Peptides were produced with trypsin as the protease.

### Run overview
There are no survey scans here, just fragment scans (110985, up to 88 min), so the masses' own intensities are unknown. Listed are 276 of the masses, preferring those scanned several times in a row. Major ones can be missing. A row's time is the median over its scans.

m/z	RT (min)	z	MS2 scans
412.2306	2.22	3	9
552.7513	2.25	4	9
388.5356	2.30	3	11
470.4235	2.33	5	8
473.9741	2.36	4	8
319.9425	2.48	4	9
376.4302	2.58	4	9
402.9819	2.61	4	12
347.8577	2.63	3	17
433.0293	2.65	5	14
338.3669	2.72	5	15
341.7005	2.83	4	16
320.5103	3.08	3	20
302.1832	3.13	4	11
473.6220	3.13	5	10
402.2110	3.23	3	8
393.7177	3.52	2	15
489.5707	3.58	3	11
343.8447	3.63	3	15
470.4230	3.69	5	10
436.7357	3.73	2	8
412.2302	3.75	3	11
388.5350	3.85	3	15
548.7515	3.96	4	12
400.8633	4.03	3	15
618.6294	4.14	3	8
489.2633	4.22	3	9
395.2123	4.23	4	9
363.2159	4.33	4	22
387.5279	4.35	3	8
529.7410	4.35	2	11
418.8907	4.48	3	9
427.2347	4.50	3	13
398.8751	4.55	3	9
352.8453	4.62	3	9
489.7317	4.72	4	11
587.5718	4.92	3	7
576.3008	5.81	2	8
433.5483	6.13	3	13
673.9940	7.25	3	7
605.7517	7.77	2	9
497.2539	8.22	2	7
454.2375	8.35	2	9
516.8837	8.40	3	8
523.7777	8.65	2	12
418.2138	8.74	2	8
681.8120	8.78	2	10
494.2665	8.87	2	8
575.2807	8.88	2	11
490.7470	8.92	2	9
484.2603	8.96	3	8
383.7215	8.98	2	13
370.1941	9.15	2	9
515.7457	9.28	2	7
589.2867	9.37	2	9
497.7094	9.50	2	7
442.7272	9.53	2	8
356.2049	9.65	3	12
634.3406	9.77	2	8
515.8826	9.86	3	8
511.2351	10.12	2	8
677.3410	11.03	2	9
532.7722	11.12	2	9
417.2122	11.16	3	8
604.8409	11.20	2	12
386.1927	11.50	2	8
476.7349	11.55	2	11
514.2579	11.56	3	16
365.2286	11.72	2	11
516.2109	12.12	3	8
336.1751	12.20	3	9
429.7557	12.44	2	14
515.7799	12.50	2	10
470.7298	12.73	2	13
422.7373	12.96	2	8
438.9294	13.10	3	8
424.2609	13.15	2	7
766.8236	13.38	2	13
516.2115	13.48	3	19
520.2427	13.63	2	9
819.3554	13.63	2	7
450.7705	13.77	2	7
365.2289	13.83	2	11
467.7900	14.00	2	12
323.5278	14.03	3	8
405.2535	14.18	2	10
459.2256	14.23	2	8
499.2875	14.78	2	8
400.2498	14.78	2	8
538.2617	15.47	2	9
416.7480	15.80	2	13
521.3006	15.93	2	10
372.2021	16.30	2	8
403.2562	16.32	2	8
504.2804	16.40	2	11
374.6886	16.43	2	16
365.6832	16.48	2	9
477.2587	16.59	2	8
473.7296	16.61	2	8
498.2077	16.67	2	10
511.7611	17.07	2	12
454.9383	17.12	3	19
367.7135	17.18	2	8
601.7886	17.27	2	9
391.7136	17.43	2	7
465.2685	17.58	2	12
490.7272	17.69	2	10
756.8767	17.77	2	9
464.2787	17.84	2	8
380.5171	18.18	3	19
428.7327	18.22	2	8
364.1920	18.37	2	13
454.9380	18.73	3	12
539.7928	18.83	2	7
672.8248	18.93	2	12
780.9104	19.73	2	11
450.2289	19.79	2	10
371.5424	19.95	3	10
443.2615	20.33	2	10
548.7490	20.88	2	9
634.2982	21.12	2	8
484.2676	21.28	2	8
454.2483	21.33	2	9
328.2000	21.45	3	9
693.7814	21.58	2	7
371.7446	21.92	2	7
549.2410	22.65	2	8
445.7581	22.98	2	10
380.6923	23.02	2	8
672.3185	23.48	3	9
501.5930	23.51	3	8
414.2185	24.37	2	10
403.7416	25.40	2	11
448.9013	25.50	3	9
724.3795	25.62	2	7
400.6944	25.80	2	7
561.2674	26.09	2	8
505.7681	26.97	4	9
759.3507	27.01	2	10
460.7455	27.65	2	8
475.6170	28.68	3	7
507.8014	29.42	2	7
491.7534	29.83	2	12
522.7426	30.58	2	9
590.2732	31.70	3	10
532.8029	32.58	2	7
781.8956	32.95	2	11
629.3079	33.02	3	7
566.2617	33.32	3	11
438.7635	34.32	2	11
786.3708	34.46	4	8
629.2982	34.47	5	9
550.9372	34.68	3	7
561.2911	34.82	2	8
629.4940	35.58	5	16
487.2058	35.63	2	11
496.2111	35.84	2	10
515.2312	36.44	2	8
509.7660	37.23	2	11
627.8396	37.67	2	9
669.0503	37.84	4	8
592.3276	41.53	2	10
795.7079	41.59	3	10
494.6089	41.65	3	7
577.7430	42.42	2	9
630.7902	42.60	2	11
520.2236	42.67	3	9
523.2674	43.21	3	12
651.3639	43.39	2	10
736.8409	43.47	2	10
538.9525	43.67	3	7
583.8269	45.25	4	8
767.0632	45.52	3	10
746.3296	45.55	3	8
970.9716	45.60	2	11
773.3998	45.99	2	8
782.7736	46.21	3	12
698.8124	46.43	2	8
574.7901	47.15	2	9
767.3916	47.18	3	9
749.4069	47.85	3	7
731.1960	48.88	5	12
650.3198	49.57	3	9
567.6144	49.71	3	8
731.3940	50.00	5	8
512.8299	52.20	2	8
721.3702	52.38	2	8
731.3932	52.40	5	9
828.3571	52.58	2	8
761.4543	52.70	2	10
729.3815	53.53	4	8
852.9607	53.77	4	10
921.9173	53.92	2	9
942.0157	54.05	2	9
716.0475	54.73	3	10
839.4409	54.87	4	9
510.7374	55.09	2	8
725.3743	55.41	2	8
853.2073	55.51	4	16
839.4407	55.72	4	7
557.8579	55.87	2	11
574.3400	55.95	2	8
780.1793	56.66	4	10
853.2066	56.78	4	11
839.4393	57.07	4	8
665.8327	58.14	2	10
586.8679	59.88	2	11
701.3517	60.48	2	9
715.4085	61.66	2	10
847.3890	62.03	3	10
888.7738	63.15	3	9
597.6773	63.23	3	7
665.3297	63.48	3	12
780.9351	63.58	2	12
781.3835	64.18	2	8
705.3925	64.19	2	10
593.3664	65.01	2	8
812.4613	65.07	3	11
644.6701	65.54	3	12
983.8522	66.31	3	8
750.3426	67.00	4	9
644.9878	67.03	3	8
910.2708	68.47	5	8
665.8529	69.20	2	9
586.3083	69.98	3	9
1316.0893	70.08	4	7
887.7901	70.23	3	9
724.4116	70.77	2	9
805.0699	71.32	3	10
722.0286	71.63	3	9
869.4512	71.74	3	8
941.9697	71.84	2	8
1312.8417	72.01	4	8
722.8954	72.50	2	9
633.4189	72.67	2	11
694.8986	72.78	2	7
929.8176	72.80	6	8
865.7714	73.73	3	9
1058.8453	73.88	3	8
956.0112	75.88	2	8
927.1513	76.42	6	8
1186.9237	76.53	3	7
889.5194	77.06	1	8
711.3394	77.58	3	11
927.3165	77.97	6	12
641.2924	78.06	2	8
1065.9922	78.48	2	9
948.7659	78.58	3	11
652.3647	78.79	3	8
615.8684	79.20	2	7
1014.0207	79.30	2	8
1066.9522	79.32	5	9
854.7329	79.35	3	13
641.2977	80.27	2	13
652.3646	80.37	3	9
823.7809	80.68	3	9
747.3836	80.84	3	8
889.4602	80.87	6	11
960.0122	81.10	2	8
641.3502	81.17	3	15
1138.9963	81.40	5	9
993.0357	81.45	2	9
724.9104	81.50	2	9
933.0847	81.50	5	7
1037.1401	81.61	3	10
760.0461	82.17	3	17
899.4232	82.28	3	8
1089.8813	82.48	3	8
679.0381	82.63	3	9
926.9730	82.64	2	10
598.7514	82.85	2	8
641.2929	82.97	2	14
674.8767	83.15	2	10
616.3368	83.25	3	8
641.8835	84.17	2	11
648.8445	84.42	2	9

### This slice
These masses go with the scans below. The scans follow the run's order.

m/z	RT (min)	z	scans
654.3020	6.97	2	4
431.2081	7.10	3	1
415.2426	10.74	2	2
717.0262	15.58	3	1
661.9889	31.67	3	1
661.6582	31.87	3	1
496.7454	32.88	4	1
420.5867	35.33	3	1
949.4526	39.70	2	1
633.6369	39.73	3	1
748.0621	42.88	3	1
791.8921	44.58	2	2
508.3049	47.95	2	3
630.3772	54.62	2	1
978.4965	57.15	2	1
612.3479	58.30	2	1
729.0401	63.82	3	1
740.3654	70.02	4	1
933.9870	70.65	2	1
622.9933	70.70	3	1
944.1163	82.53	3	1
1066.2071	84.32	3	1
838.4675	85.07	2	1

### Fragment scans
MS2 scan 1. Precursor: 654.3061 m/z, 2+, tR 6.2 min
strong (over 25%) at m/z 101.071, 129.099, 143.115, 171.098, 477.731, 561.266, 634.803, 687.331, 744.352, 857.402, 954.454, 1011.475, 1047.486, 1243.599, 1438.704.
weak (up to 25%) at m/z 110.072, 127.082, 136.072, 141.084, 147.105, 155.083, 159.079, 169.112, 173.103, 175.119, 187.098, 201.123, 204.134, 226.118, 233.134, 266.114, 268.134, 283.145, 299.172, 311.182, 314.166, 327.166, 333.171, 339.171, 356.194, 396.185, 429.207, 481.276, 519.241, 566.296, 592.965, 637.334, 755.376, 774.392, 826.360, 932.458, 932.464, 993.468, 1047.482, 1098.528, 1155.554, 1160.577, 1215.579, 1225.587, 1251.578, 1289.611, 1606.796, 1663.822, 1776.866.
Candidate: M(ox)IDGTHAEYVR
P(correct): 90%
Ions assigned: 175.12 y1, 566.30 y4, 637.33 y5, 774.39 y6, 932.46 y8, 1047.49 y9, 1160.58 y10, 233.13 a2, 110.07 Imm-H

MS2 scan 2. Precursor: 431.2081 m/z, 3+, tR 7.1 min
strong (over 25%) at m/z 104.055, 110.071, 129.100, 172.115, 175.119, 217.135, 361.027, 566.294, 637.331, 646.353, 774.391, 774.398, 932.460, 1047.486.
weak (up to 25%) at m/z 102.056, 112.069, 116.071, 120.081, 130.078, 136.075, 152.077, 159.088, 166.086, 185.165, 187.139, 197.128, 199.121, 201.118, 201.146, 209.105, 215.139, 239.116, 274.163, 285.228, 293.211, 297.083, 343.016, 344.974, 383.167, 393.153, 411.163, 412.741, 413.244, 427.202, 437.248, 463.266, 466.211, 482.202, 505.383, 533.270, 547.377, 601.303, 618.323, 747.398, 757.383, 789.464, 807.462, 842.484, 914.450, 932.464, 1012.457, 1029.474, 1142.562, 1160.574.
Compared with scan 1, the neutral mass is about 16.00 Da lighter. The peaks in common include that scan's y1, y4, y5, y6, y8, y9 and y10.
Candidate: MIDGTHAEYVR
P(correct): 99%
Ions assigned: 175.12 y1, 437.25 y3, 566.29 y4, 637.33 y5, 774.39 y6, 932.46 y8, 1047.49 y9, 1160.57 y10, 914.45 y8-H2O, 1029.47 y9-H2O, 1142.56 y10-H2O, 217.14 a2, 209.11 int(HA), 239.12 int(TH), 411.16 int(DGTH), 102.06 Imm-E, 110.07 Imm-H, 136.08 Imm-Y

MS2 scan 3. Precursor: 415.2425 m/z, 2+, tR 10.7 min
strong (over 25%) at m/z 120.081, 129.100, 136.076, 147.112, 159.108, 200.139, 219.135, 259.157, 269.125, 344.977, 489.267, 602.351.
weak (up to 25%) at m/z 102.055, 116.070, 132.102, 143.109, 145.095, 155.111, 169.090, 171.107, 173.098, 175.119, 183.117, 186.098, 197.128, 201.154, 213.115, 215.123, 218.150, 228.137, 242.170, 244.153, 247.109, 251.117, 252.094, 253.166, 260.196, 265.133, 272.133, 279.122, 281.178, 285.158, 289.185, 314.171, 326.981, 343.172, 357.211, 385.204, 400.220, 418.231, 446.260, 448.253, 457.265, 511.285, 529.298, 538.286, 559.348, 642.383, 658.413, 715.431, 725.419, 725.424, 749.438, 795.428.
Candidate: NILAEAAK
P(correct): 99%
Ions assigned: 147.11 y1, 218.15 y2, 289.19 y3, 418.23 y4, 489.27 y5, 602.35 y6, 715.43 y7, 228.14 b2, 400.22 y4-H2O, 200.14 a2, 314.17 int(LAE), 102.06 Imm-E

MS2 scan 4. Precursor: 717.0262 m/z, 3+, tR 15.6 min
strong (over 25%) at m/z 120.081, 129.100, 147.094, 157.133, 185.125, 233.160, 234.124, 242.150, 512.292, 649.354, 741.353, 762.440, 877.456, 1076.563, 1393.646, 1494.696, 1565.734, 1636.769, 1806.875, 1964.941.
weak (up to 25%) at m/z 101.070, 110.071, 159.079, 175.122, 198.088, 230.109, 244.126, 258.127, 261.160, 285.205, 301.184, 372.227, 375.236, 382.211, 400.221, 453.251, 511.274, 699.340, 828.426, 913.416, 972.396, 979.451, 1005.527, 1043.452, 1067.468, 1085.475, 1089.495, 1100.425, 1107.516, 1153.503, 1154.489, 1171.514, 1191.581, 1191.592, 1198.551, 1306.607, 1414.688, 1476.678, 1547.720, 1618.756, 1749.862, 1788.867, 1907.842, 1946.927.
Candidate: AIGTGLAATSDDAQDIHHSIR
P(correct): 99%
Ions assigned: 175.12 y1, 375.24 y3, 512.29 y4, 649.35 y5, 762.44 y6, 877.46 y7, 1005.53 y8, 1076.56 y9, 1191.58 y10, 1306.61 y11, 1393.65 y12, 1494.70 y13, 1565.73 y14, 1636.77 y15, 1749.86 y16, 1806.88 y17, 1964.94 y19, 185.13 b2, 242.15 b3, 400.22 b5, 1476.68 y13-H2O, 1547.72 y14-H2O, 1618.76 y15-H2O, 1788.87 y17-H2O, 1946.93 y19-H2O, 382.21 b5-H2O, 157.13 a2, 372.23 a5, 159.08 int(GT), 101.07 Imm-Q, 110.07 Imm-H

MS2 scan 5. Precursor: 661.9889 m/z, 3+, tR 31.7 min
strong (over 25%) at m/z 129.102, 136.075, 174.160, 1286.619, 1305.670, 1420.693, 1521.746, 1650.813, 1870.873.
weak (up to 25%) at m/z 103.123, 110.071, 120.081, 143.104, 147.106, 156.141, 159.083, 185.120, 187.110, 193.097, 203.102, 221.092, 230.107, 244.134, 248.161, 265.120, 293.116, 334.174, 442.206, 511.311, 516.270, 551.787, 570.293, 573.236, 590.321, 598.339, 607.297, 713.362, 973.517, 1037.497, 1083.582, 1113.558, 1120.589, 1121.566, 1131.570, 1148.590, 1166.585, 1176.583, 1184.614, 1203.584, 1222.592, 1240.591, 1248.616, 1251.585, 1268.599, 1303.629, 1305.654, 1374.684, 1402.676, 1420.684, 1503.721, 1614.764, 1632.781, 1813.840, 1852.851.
Candidate: LGYETN(deam)GGAFFLDRGHTK
P(correct): 98%
Ions assigned: 248.16 y2, 598.34 y5, 713.36 y6, 973.52 y8, 1120.59 y9, 1305.67 y12, 1420.69 y13, 1521.75 y14, 1650.81 y15, 1813.84 y16, 1870.87 y17, 334.17 b3, 129.10 y1-H2O, 551.79 y9-H2O++, 1402.68 y13-H2O, 1503.72 y14-H2O, 1632.78 y15-H2O, 1852.85 y17-H2O, 193.10 int(GY-CO), 221.09 int(GY), 110.07 Imm-H, 120.08 Imm-F, 136.08 Imm-Y

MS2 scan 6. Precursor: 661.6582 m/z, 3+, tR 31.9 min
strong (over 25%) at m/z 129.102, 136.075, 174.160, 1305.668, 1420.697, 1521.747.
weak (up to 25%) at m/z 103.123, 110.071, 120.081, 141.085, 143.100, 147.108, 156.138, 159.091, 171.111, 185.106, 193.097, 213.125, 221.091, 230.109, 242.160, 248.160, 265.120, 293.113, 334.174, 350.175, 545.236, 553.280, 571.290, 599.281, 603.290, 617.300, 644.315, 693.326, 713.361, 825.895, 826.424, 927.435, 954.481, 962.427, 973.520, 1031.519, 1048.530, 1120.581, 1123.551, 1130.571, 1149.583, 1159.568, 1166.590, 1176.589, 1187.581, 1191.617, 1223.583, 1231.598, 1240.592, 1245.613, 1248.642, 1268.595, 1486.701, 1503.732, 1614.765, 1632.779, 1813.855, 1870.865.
Against scan 5, this peptide measures about 0.99 Da lighter. The peaks in common include that scan's b3, y2, y6, y8, y9 and y12.
Candidate: LGYETNGGAFFLDRGHTK
P(correct): 90%
Ions assigned: 248.16 y2, 713.36 y6, 973.52 y8, 1120.58 y9, 1191.62 y10, 1248.64 y11, 1305.67 y12, 171.11 b2, 334.17 b3, 129.10 y1-H2O, 1231.60 y11-NH3, 1503.73 y14-NH3, 1632.78 y15-NH3, 110.07 Imm-H, 120.08 Imm-F, 136.08 Imm-Y

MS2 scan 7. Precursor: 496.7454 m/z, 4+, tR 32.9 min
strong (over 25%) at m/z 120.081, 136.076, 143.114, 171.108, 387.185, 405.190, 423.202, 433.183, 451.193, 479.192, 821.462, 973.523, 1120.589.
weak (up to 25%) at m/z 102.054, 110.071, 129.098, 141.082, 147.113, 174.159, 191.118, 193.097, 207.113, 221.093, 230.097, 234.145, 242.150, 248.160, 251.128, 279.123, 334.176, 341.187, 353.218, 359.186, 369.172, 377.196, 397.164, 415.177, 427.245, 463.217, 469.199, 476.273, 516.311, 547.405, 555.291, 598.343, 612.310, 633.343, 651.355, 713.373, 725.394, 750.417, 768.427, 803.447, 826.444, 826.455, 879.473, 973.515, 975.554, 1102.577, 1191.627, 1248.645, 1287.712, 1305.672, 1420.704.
The same neutral mass as scan 5, at another charge. The peaks in common include scan 5's b3, y2, y5, y6, y8, y9, y12 and y13.
Candidate: LGYETN(deam)GGAFFLDRGHTK
P(correct): 90%
Ions assigned: 147.11 y1, 248.16 y2, 598.34 y5, 713.37 y6, 826.46 y7, 973.52 y8, 1120.59 y9, 1191.63 y10, 1248.65 y11, 1305.67 y12, 1420.70 y13, 334.18 b3, 463.22 b4, 1102.58 y9-H2O, 423.20 int(GAFF), 102.05 Imm-E, 110.07 Imm-H, 120.08 Imm-F, 136.08 Imm-Y

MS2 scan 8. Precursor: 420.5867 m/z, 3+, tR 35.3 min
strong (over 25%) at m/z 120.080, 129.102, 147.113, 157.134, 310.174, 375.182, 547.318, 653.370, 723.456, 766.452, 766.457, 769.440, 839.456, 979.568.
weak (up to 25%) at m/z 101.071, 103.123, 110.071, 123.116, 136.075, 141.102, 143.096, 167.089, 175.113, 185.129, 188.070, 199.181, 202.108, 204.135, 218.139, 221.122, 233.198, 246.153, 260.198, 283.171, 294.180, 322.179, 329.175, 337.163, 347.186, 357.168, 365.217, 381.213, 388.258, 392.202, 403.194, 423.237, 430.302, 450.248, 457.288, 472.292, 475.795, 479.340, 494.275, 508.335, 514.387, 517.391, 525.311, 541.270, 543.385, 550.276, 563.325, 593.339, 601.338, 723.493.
Candidate: (pyro)-QVVALLGAHALGK
P(correct): 99%
Ions assigned: 147.11 y1, 204.14 y2, 388.26 y4, 525.31 y5, 653.37 y7, 766.46 y8, 475.80 y10++, 310.17 b3, 381.21 b4, 129.10 y1-H2O, 101.07 Imm-Q, 110.07 Imm-H

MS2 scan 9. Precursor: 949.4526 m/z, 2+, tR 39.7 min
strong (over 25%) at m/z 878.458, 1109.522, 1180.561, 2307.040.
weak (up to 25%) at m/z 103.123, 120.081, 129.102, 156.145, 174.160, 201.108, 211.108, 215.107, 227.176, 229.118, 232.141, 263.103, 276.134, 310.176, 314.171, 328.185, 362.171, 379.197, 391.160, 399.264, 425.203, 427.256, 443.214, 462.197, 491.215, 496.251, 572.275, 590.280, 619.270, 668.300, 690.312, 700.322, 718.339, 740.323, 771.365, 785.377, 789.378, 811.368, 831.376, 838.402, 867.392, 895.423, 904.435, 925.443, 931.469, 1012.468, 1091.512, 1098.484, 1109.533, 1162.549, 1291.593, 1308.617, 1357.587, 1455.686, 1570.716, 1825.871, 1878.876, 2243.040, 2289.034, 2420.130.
Candidate: EVVDFQAPSSGLGDYTGR
P(correct): 99%
Ions assigned: 232.14 y2, 496.25 y4, 668.30 y6, 838.40 y8, 925.44 y9, 1012.47 y10, 1109.52 y11, 1180.56 y12, 1308.62 y13, 1455.69 y14, 1570.72 y15, 229.12 b2, 328.19 b3, 443.21 b4, 590.28 b5, 718.34 b6, 789.38 b7, 1091.51 y11-H2O, 1162.55 y12-H2O, 1291.59 y13-NH3, 211.11 b2-H2O, 310.18 b3-H2O, 425.20 b4-H2O, 572.28 b5-H2O, 771.37 b7-H2O, 263.10 int(DF), 276.13 int(FQ), 314.17 int(VVD), 362.17 int(VDF), 391.16 int(DFQ), 462.20 int(DFQA), 120.08 Imm-F

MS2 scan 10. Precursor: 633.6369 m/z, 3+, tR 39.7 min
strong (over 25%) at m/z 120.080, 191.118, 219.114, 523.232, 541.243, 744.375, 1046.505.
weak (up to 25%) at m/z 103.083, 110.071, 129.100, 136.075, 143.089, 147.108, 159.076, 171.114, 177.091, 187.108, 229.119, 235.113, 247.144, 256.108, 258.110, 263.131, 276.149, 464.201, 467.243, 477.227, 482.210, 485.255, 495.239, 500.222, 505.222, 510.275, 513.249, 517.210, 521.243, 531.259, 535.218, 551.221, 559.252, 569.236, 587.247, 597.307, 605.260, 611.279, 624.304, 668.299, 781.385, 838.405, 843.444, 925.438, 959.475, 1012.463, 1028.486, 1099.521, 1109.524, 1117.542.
Candidate: EVVDFQAPSSGLGDYTGR via the M+1 peak
P(correct): 90%
Ions assigned: 611.28 y5, 668.30 y6, 781.39 y7, 838.41 y8, 925.44 y9, 1012.46 y10, 1109.52 y11, 229.12 b2, 120.08 Imm-F, 136.08 Imm-Y

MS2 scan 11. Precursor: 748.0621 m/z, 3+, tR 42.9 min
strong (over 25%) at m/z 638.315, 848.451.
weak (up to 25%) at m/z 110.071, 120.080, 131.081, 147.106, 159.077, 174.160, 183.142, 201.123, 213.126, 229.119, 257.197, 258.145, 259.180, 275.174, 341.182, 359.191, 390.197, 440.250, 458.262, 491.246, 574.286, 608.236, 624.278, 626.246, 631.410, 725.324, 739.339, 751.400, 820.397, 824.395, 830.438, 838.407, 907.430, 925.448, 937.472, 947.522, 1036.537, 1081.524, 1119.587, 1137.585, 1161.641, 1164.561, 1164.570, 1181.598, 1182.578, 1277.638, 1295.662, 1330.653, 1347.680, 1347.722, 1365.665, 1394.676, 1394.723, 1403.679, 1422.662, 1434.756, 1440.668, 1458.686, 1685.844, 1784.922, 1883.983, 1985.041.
Candidate: SAVTVVGGHSGETIVPIFTDQK
P(correct): 99%
Ions assigned: 275.17 y2, 390.20 y3, 491.25 y4, 638.32 y5, 751.40 y6, 848.45 y7, 947.52 y8, 1161.64 y10, 1347.72 y12, 1434.76 y13, 1685.84 y16, 1784.92 y17, 1883.98 y18, 1985.04 y19, 159.08 b2, 258.15 b3, 359.19 b4, 458.26 b5, 1081.52 b12, 1182.58 b13, 1295.66 b14, 1394.72 b15, 830.44 y7-H2O, 341.18 b4-H2O, 440.25 b5-H2O, 1164.56 b13-H2O, 1277.64 b14-H2O, 131.08 a2, 201.12 int(VT), 574.29 int(PIFTD), 110.07 Imm-H, 120.08 Imm-F

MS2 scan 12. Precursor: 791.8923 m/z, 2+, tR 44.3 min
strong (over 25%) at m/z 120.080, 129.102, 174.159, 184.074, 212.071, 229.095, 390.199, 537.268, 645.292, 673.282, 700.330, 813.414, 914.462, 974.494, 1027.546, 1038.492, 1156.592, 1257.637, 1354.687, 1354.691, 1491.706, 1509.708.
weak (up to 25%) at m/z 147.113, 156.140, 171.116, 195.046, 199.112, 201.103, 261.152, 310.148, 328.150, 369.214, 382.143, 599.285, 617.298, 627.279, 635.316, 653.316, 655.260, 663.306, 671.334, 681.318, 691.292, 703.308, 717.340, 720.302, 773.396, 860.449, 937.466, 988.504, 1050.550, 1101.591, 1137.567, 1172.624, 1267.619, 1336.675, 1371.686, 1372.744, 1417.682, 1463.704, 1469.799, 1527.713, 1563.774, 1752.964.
Candidate: NNPTELTIYFGGEK
P(correct): 99%
Ions assigned: 147.11 y1, 390.20 y4, 537.27 y5, 700.33 y6, 813.41 y7, 914.46 y8, 1027.55 y9, 1156.59 y10, 1257.64 y11, 1354.69 y12, 229.10 b2, 129.10 y1-H2O, 1336.68 y12-H2O, 328.15 int(PTE), 120.08 Imm-F

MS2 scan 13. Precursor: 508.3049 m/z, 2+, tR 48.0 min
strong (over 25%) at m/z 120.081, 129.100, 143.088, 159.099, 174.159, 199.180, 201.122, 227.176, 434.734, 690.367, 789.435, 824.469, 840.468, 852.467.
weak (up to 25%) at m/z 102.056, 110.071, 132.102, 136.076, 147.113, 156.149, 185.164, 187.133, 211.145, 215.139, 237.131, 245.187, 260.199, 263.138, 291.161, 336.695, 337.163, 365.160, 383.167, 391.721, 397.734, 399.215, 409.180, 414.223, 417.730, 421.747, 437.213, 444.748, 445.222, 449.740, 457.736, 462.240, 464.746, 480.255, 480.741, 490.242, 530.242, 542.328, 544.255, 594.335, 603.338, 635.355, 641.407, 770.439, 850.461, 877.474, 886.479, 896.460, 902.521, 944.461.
Candidate: LLVSLDDLK
P(correct): 99%
Ions assigned: 147.11 y1, 260.20 y2, 603.34 y5, 690.37 y6, 789.44 y7, 902.52 y8, 227.18 b2, 199.18 a2

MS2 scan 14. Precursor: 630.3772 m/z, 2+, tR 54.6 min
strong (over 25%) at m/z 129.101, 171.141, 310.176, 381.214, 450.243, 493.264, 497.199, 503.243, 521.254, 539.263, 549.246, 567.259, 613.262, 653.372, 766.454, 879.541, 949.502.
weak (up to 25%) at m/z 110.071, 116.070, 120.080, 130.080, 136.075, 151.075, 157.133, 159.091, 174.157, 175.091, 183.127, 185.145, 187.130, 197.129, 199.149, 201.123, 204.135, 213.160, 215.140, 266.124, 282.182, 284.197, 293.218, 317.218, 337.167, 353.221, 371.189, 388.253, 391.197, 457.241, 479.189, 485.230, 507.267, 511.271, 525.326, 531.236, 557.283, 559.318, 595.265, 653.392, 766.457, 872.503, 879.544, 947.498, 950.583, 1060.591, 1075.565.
The same neutral mass as scan 8, in a different charge state, but 19 min later. Shared peaks include that scan's b3, b4, y2, y4, y7 and y8.
Candidate: (pyro)-QVVALLGAHALGK
P(correct): 99%
Ions assigned: 204.14 y2, 317.22 y3, 388.25 y4, 653.37 y7, 766.46 y8, 879.54 y9, 950.58 y10, 525.33 y11++, 310.18 b3, 381.21 b4, 872.50 b9, 129.10 y1-H2O, 282.18 a3, 353.22 a4, 266.12 int(GAH), 284.20 int(VAL), 110.07 Imm-H

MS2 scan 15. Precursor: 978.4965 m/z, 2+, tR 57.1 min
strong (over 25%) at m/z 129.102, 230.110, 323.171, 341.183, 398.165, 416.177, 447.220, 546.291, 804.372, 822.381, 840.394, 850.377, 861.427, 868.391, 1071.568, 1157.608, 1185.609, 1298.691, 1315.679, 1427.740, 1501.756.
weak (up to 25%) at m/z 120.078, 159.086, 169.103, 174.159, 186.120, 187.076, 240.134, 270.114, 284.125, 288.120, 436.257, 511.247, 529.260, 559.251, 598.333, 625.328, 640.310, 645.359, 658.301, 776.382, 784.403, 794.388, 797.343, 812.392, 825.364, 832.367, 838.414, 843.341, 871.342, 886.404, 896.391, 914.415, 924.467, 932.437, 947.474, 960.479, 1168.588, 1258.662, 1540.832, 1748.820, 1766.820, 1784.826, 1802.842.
Candidate: DATQIEINPLSEVVGQDK
P(correct): 99%
Ions assigned: 447.22 y4, 546.29 y5, 645.36 y6, 861.43 y8, 1071.57 y10, 1185.61 y11, 1298.69 y12, 1427.74 y13, 1540.83 y14, 288.12 b3, 416.18 b4, 529.26 b5, 658.30 b6, 129.10 y1-H2O, 1168.59 y11-NH3, 270.11 b3-H2O, 398.17 b4-H2O, 511.25 b5-H2O, 868.39 b8-NH3

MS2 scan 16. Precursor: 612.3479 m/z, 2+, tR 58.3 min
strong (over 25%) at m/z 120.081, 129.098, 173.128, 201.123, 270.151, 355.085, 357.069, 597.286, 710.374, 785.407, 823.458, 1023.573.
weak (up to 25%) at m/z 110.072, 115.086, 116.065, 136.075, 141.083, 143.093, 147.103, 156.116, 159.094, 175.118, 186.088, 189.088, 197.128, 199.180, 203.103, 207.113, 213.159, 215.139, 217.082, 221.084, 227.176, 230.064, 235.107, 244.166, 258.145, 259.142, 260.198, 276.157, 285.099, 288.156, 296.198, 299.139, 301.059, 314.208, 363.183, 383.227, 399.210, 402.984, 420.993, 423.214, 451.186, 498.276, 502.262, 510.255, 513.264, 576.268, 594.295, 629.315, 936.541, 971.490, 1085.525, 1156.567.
Candidate: SLSLLISSFEK
P(correct): 99%
Ions assigned: 276.16 y2, 510.26 y4, 597.29 y5, 710.37 y6, 823.46 y7, 936.54 y8, 1023.57 y9, 201.12 b2, 288.16 b3, 258.15 y2-H2O, 383.23 b4-H2O, 173.13 a2, 199.18 int(LL-CO), 207.11 int(SF-CO), 227.18 int(LL), 235.11 int(SF), 296.20 int(LSL-H2O), 314.21 int(LSL), 451.19 int(SSFE), 120.08 Imm-F

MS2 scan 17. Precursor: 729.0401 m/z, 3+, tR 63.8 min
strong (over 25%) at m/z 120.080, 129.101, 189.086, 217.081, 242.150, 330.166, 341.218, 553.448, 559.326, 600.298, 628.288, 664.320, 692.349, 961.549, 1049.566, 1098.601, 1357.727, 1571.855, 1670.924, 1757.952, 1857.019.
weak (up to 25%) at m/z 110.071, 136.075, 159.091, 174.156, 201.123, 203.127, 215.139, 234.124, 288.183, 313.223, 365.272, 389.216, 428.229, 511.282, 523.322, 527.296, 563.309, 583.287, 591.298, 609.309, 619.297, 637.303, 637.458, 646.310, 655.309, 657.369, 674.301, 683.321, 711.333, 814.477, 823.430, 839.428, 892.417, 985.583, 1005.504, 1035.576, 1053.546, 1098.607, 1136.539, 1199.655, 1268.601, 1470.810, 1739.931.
Candidate: DVVSGHPEAIMPLFESLSTR
P(correct): 80%
Ions assigned: 839.43 y7, 1049.57 y9, 892.42 b9, 1005.50 b10, 1136.54 b11, 110.07 Imm-H, 120.08 Imm-F

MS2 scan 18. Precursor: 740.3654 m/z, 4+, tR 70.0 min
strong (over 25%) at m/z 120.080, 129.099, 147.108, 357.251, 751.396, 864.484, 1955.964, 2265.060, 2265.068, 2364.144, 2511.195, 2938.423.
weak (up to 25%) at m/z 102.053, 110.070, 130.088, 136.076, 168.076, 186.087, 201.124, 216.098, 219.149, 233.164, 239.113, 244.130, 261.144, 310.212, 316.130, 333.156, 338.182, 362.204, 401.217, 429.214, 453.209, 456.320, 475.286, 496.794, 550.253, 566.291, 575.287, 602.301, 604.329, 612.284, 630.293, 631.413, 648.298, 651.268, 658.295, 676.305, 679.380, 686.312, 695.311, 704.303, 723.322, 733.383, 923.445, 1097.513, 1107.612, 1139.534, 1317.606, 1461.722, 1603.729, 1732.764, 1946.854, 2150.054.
Candidate: QGFLFVDGHDFTQEEVDKLFELSQK via the M+2 peak
P(correct): 99%
Ions assigned: 362.20 y3, 475.29 y4, 604.33 y5, 751.40 y6, 864.48 y7, 496.79 y8++, 1107.61 y9, 1955.96 y16, 2150.05 y18, 2265.07 y19, 2364.14 y20, 2511.20 y21, 186.09 b2, 333.16 b3, 130.09 y1-NH3, 733.38 y6-H2O, 168.08 b2-H2O, 316.13 b3-NH3, 429.21 b4-NH3, 550.25 b10-NH3++, 1603.73 b14-H2O, 1732.76 b15-H2O, 1946.85 b17-H2O, 201.12 int(LS), 216.10 int(SQ), 244.13 int(DK), 110.07 Imm-H, 120.08 Imm-F

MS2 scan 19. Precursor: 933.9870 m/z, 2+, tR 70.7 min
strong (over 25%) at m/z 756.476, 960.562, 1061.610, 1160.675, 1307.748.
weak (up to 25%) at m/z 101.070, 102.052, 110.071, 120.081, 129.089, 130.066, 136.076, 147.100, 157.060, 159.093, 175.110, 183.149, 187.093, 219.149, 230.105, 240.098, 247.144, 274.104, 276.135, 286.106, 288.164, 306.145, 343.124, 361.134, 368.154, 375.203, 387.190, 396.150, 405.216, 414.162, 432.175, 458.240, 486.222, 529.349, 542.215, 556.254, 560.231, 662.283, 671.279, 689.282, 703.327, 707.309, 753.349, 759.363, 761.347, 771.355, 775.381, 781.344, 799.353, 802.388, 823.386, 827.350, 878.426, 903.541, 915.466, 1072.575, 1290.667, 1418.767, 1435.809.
Candidate: SSEGAQFVTGFGGIGALLR
P(correct): 99%
Ions assigned: 529.35 y5, 756.48 y8, 903.54 y9, 960.56 y10, 1061.61 y11, 1160.68 y12, 1307.75 y13, 1435.81 y14, 361.13 b4, 432.18 b5, 560.23 b6, 707.31 b7, 1418.77 y14-NH3, 157.06 b2-H2O, 286.11 b3-H2O, 343.12 b4-H2O, 414.16 b5-H2O, 542.22 b6-H2O, 689.28 b7-H2O, 219.15 int(FV-CO), 247.14 int(FV), 274.10 int(SEG), 276.14 int(QF), 306.15 int(TGF), 375.20 int(QFV), 405.22 int(FVTG), 101.07 Imm-Q, 120.08 Imm-F

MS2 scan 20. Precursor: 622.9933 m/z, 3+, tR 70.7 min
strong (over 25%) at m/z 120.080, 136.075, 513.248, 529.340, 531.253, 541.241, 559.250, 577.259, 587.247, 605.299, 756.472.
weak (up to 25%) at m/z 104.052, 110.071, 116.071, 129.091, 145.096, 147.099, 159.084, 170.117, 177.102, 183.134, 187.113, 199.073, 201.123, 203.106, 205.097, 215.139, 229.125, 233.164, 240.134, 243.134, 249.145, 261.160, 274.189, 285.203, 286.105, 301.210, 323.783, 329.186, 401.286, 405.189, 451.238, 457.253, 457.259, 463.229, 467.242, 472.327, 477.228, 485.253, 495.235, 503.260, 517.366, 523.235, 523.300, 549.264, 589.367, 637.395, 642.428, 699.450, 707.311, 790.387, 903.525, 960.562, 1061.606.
The same neutral mass as scan 19, at another charge and at about the same time. The peaks in common include that scan's y5, y8, y10 and y11.
Candidate: SSEGAQFVTGFGGIGALLR
P(correct): 99%
Ions assigned: 401.29 y3, 472.33 y4, 529.34 y5, 642.43 y6, 699.45 y7, 756.47 y8, 960.56 y10, 1061.61 y11, 286.11 b3-H2O, 120.08 Imm-F

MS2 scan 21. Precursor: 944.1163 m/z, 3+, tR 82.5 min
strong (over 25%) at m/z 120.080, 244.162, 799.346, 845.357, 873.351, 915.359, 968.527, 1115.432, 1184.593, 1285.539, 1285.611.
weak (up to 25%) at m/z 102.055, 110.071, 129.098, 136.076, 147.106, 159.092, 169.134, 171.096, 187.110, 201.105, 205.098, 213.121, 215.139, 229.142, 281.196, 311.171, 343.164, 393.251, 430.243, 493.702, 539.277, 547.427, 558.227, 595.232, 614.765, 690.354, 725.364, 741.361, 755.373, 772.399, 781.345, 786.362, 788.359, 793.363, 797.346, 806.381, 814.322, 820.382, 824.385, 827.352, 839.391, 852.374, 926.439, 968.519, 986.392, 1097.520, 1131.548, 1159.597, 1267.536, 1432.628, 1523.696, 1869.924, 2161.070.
Candidate: TPEDDELDAELGFLTSEPVNVEWPK
P(correct): 90%
Ions assigned: 244.16 y2, 430.24 y3, 772.40 y6, 968.52 y8, 1184.59 y10, 915.36 b8, 986.39 b9, 1115.43 b10, 1285.54 b12, 755.37 y6-NH3, 1267.54 b12-H2O, 311.17 int(PVN), 539.28 int(PVNVE), 725.36 int(PVNVEW), 102.06 Imm-E, 120.08 Imm-F, 159.09 Imm-W

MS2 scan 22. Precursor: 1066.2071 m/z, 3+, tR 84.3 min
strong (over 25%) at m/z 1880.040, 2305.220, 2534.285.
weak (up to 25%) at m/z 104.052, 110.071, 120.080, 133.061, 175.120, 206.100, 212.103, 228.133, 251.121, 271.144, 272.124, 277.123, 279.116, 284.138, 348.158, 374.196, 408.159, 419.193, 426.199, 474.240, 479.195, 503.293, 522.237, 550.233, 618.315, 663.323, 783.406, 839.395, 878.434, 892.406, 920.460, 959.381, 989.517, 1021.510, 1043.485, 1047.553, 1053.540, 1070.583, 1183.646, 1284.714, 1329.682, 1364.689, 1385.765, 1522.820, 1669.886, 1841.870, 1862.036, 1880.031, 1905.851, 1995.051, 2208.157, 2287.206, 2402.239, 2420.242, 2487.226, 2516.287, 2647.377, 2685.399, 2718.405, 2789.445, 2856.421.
Candidate: MFEAALNDPNVDPLFHTTIEPLLDITNR
P(correct): 99%
Ions assigned: 175.12 y1, 503.29 y4, 618.32 y5, 1070.58 y9, 1284.71 y11, 1385.77 y12, 1522.82 y13, 1669.89 y14, 1880.03 y16, 1995.05 y17, 1047.55 y18++, 2208.16 y19, 2305.22 y20, 2420.24 y21, 2534.29 y22, 2647.38 y23, 2718.41 y24, 2789.45 y25, 279.12 b2, 408.16 b3, 479.20 b4, 550.23 b5, 663.32 b6, 989.52 y17-NH3++, 2287.21 y20-H2O, 2402.24 y21-H2O, 2516.29 y22-H2O, 251.12 a2, 522.24 a5, 212.10 int(PN), 228.13 int(LN), 272.12 int(EAA), 419.19 int(FEAA), 426.20 int(DPNV), 104.05 Imm-M, 110.07 Imm-H, 120.08 Imm-F

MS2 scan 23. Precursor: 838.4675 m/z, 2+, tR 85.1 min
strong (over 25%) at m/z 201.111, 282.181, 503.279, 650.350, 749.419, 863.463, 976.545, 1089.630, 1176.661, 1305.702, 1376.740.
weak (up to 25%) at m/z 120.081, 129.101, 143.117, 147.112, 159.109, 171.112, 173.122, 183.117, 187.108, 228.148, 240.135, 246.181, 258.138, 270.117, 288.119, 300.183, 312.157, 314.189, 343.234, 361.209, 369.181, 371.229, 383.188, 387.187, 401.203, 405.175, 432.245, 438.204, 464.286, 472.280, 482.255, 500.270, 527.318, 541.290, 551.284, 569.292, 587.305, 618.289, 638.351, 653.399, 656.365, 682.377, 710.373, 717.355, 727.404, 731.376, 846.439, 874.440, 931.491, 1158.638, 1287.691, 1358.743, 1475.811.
Candidate: LSVAESLLNVFAADVK
P(correct): 99%
Ions assigned: 147.11 y1, 246.18 y2, 361.21 y3, 432.25 y4, 503.28 y5, 650.35 y6, 749.42 y7, 863.46 y8, 976.55 y9, 1089.63 y10, 1176.66 y11, 1305.70 y12, 1376.74 y13, 1475.81 y14, 371.23 b4, 500.27 b5, 587.31 b6, 129.10 y1-H2O, 846.44 y8-NH3, 1287.69 y12-H2O, 282.18 b3-H2O, 482.26 b5-H2O, 569.29 b6-H2O, 682.38 b7-H2O, 343.23 a4, 472.28 a5, 143.12 int(VA-CO), 171.11 int(VA), 187.11 int(SV), 288.12 int(AES), 387.19 int(SVAE), 401.20 int(AESL), 405.18 int(FAAD), 120.08 Imm-F

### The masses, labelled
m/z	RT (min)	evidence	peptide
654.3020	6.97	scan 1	M(ox)IDGTHAEYVR
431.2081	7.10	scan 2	MIDGTHAEYVR
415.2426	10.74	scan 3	NILAEAAK
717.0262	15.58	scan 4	AIGTGLAATSDDAQDIHHSIR
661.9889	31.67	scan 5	LGYETN(deam)GGAFFLDRGHTK
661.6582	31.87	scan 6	LGYETNGGAFFLDRGHTK
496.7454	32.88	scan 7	LGYETN(deam)GGAFFLDRGHTK
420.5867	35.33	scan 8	(pyro)-QVVALLGAHALGK
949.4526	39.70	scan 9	EVVDFQAPSSGLGDYTGR
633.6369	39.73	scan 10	EVVDFQAPSSGLGDYTGR via the M+1 peak
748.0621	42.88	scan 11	SAVTVVGGHSGETIVPIFTDQK
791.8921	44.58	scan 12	NNPTELTIYFGGEK
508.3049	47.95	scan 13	LLVSLDDLK
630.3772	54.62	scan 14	(pyro)-QVVALLGAHALGK
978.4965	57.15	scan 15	DATQIEINPLSEVVGQDK
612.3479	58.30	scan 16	SLSLLISSFEK
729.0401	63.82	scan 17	DVVSGHPEAIMPLFESLSTR (uncertain)
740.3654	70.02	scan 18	QGFLFVDGHDFTQEEVDKLFELSQK via the M+2 peak
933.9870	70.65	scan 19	SSEGAQFVTGFGGIGALLR
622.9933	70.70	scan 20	SSEGAQFVTGFGGIGALLR
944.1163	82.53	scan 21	TPEDDELDAELGFLTSEPVNVEWPK
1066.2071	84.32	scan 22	MFEAALNDPNVDPLFHTTIEPLLDITNR
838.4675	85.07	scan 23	LSVAESLLNVFAADVK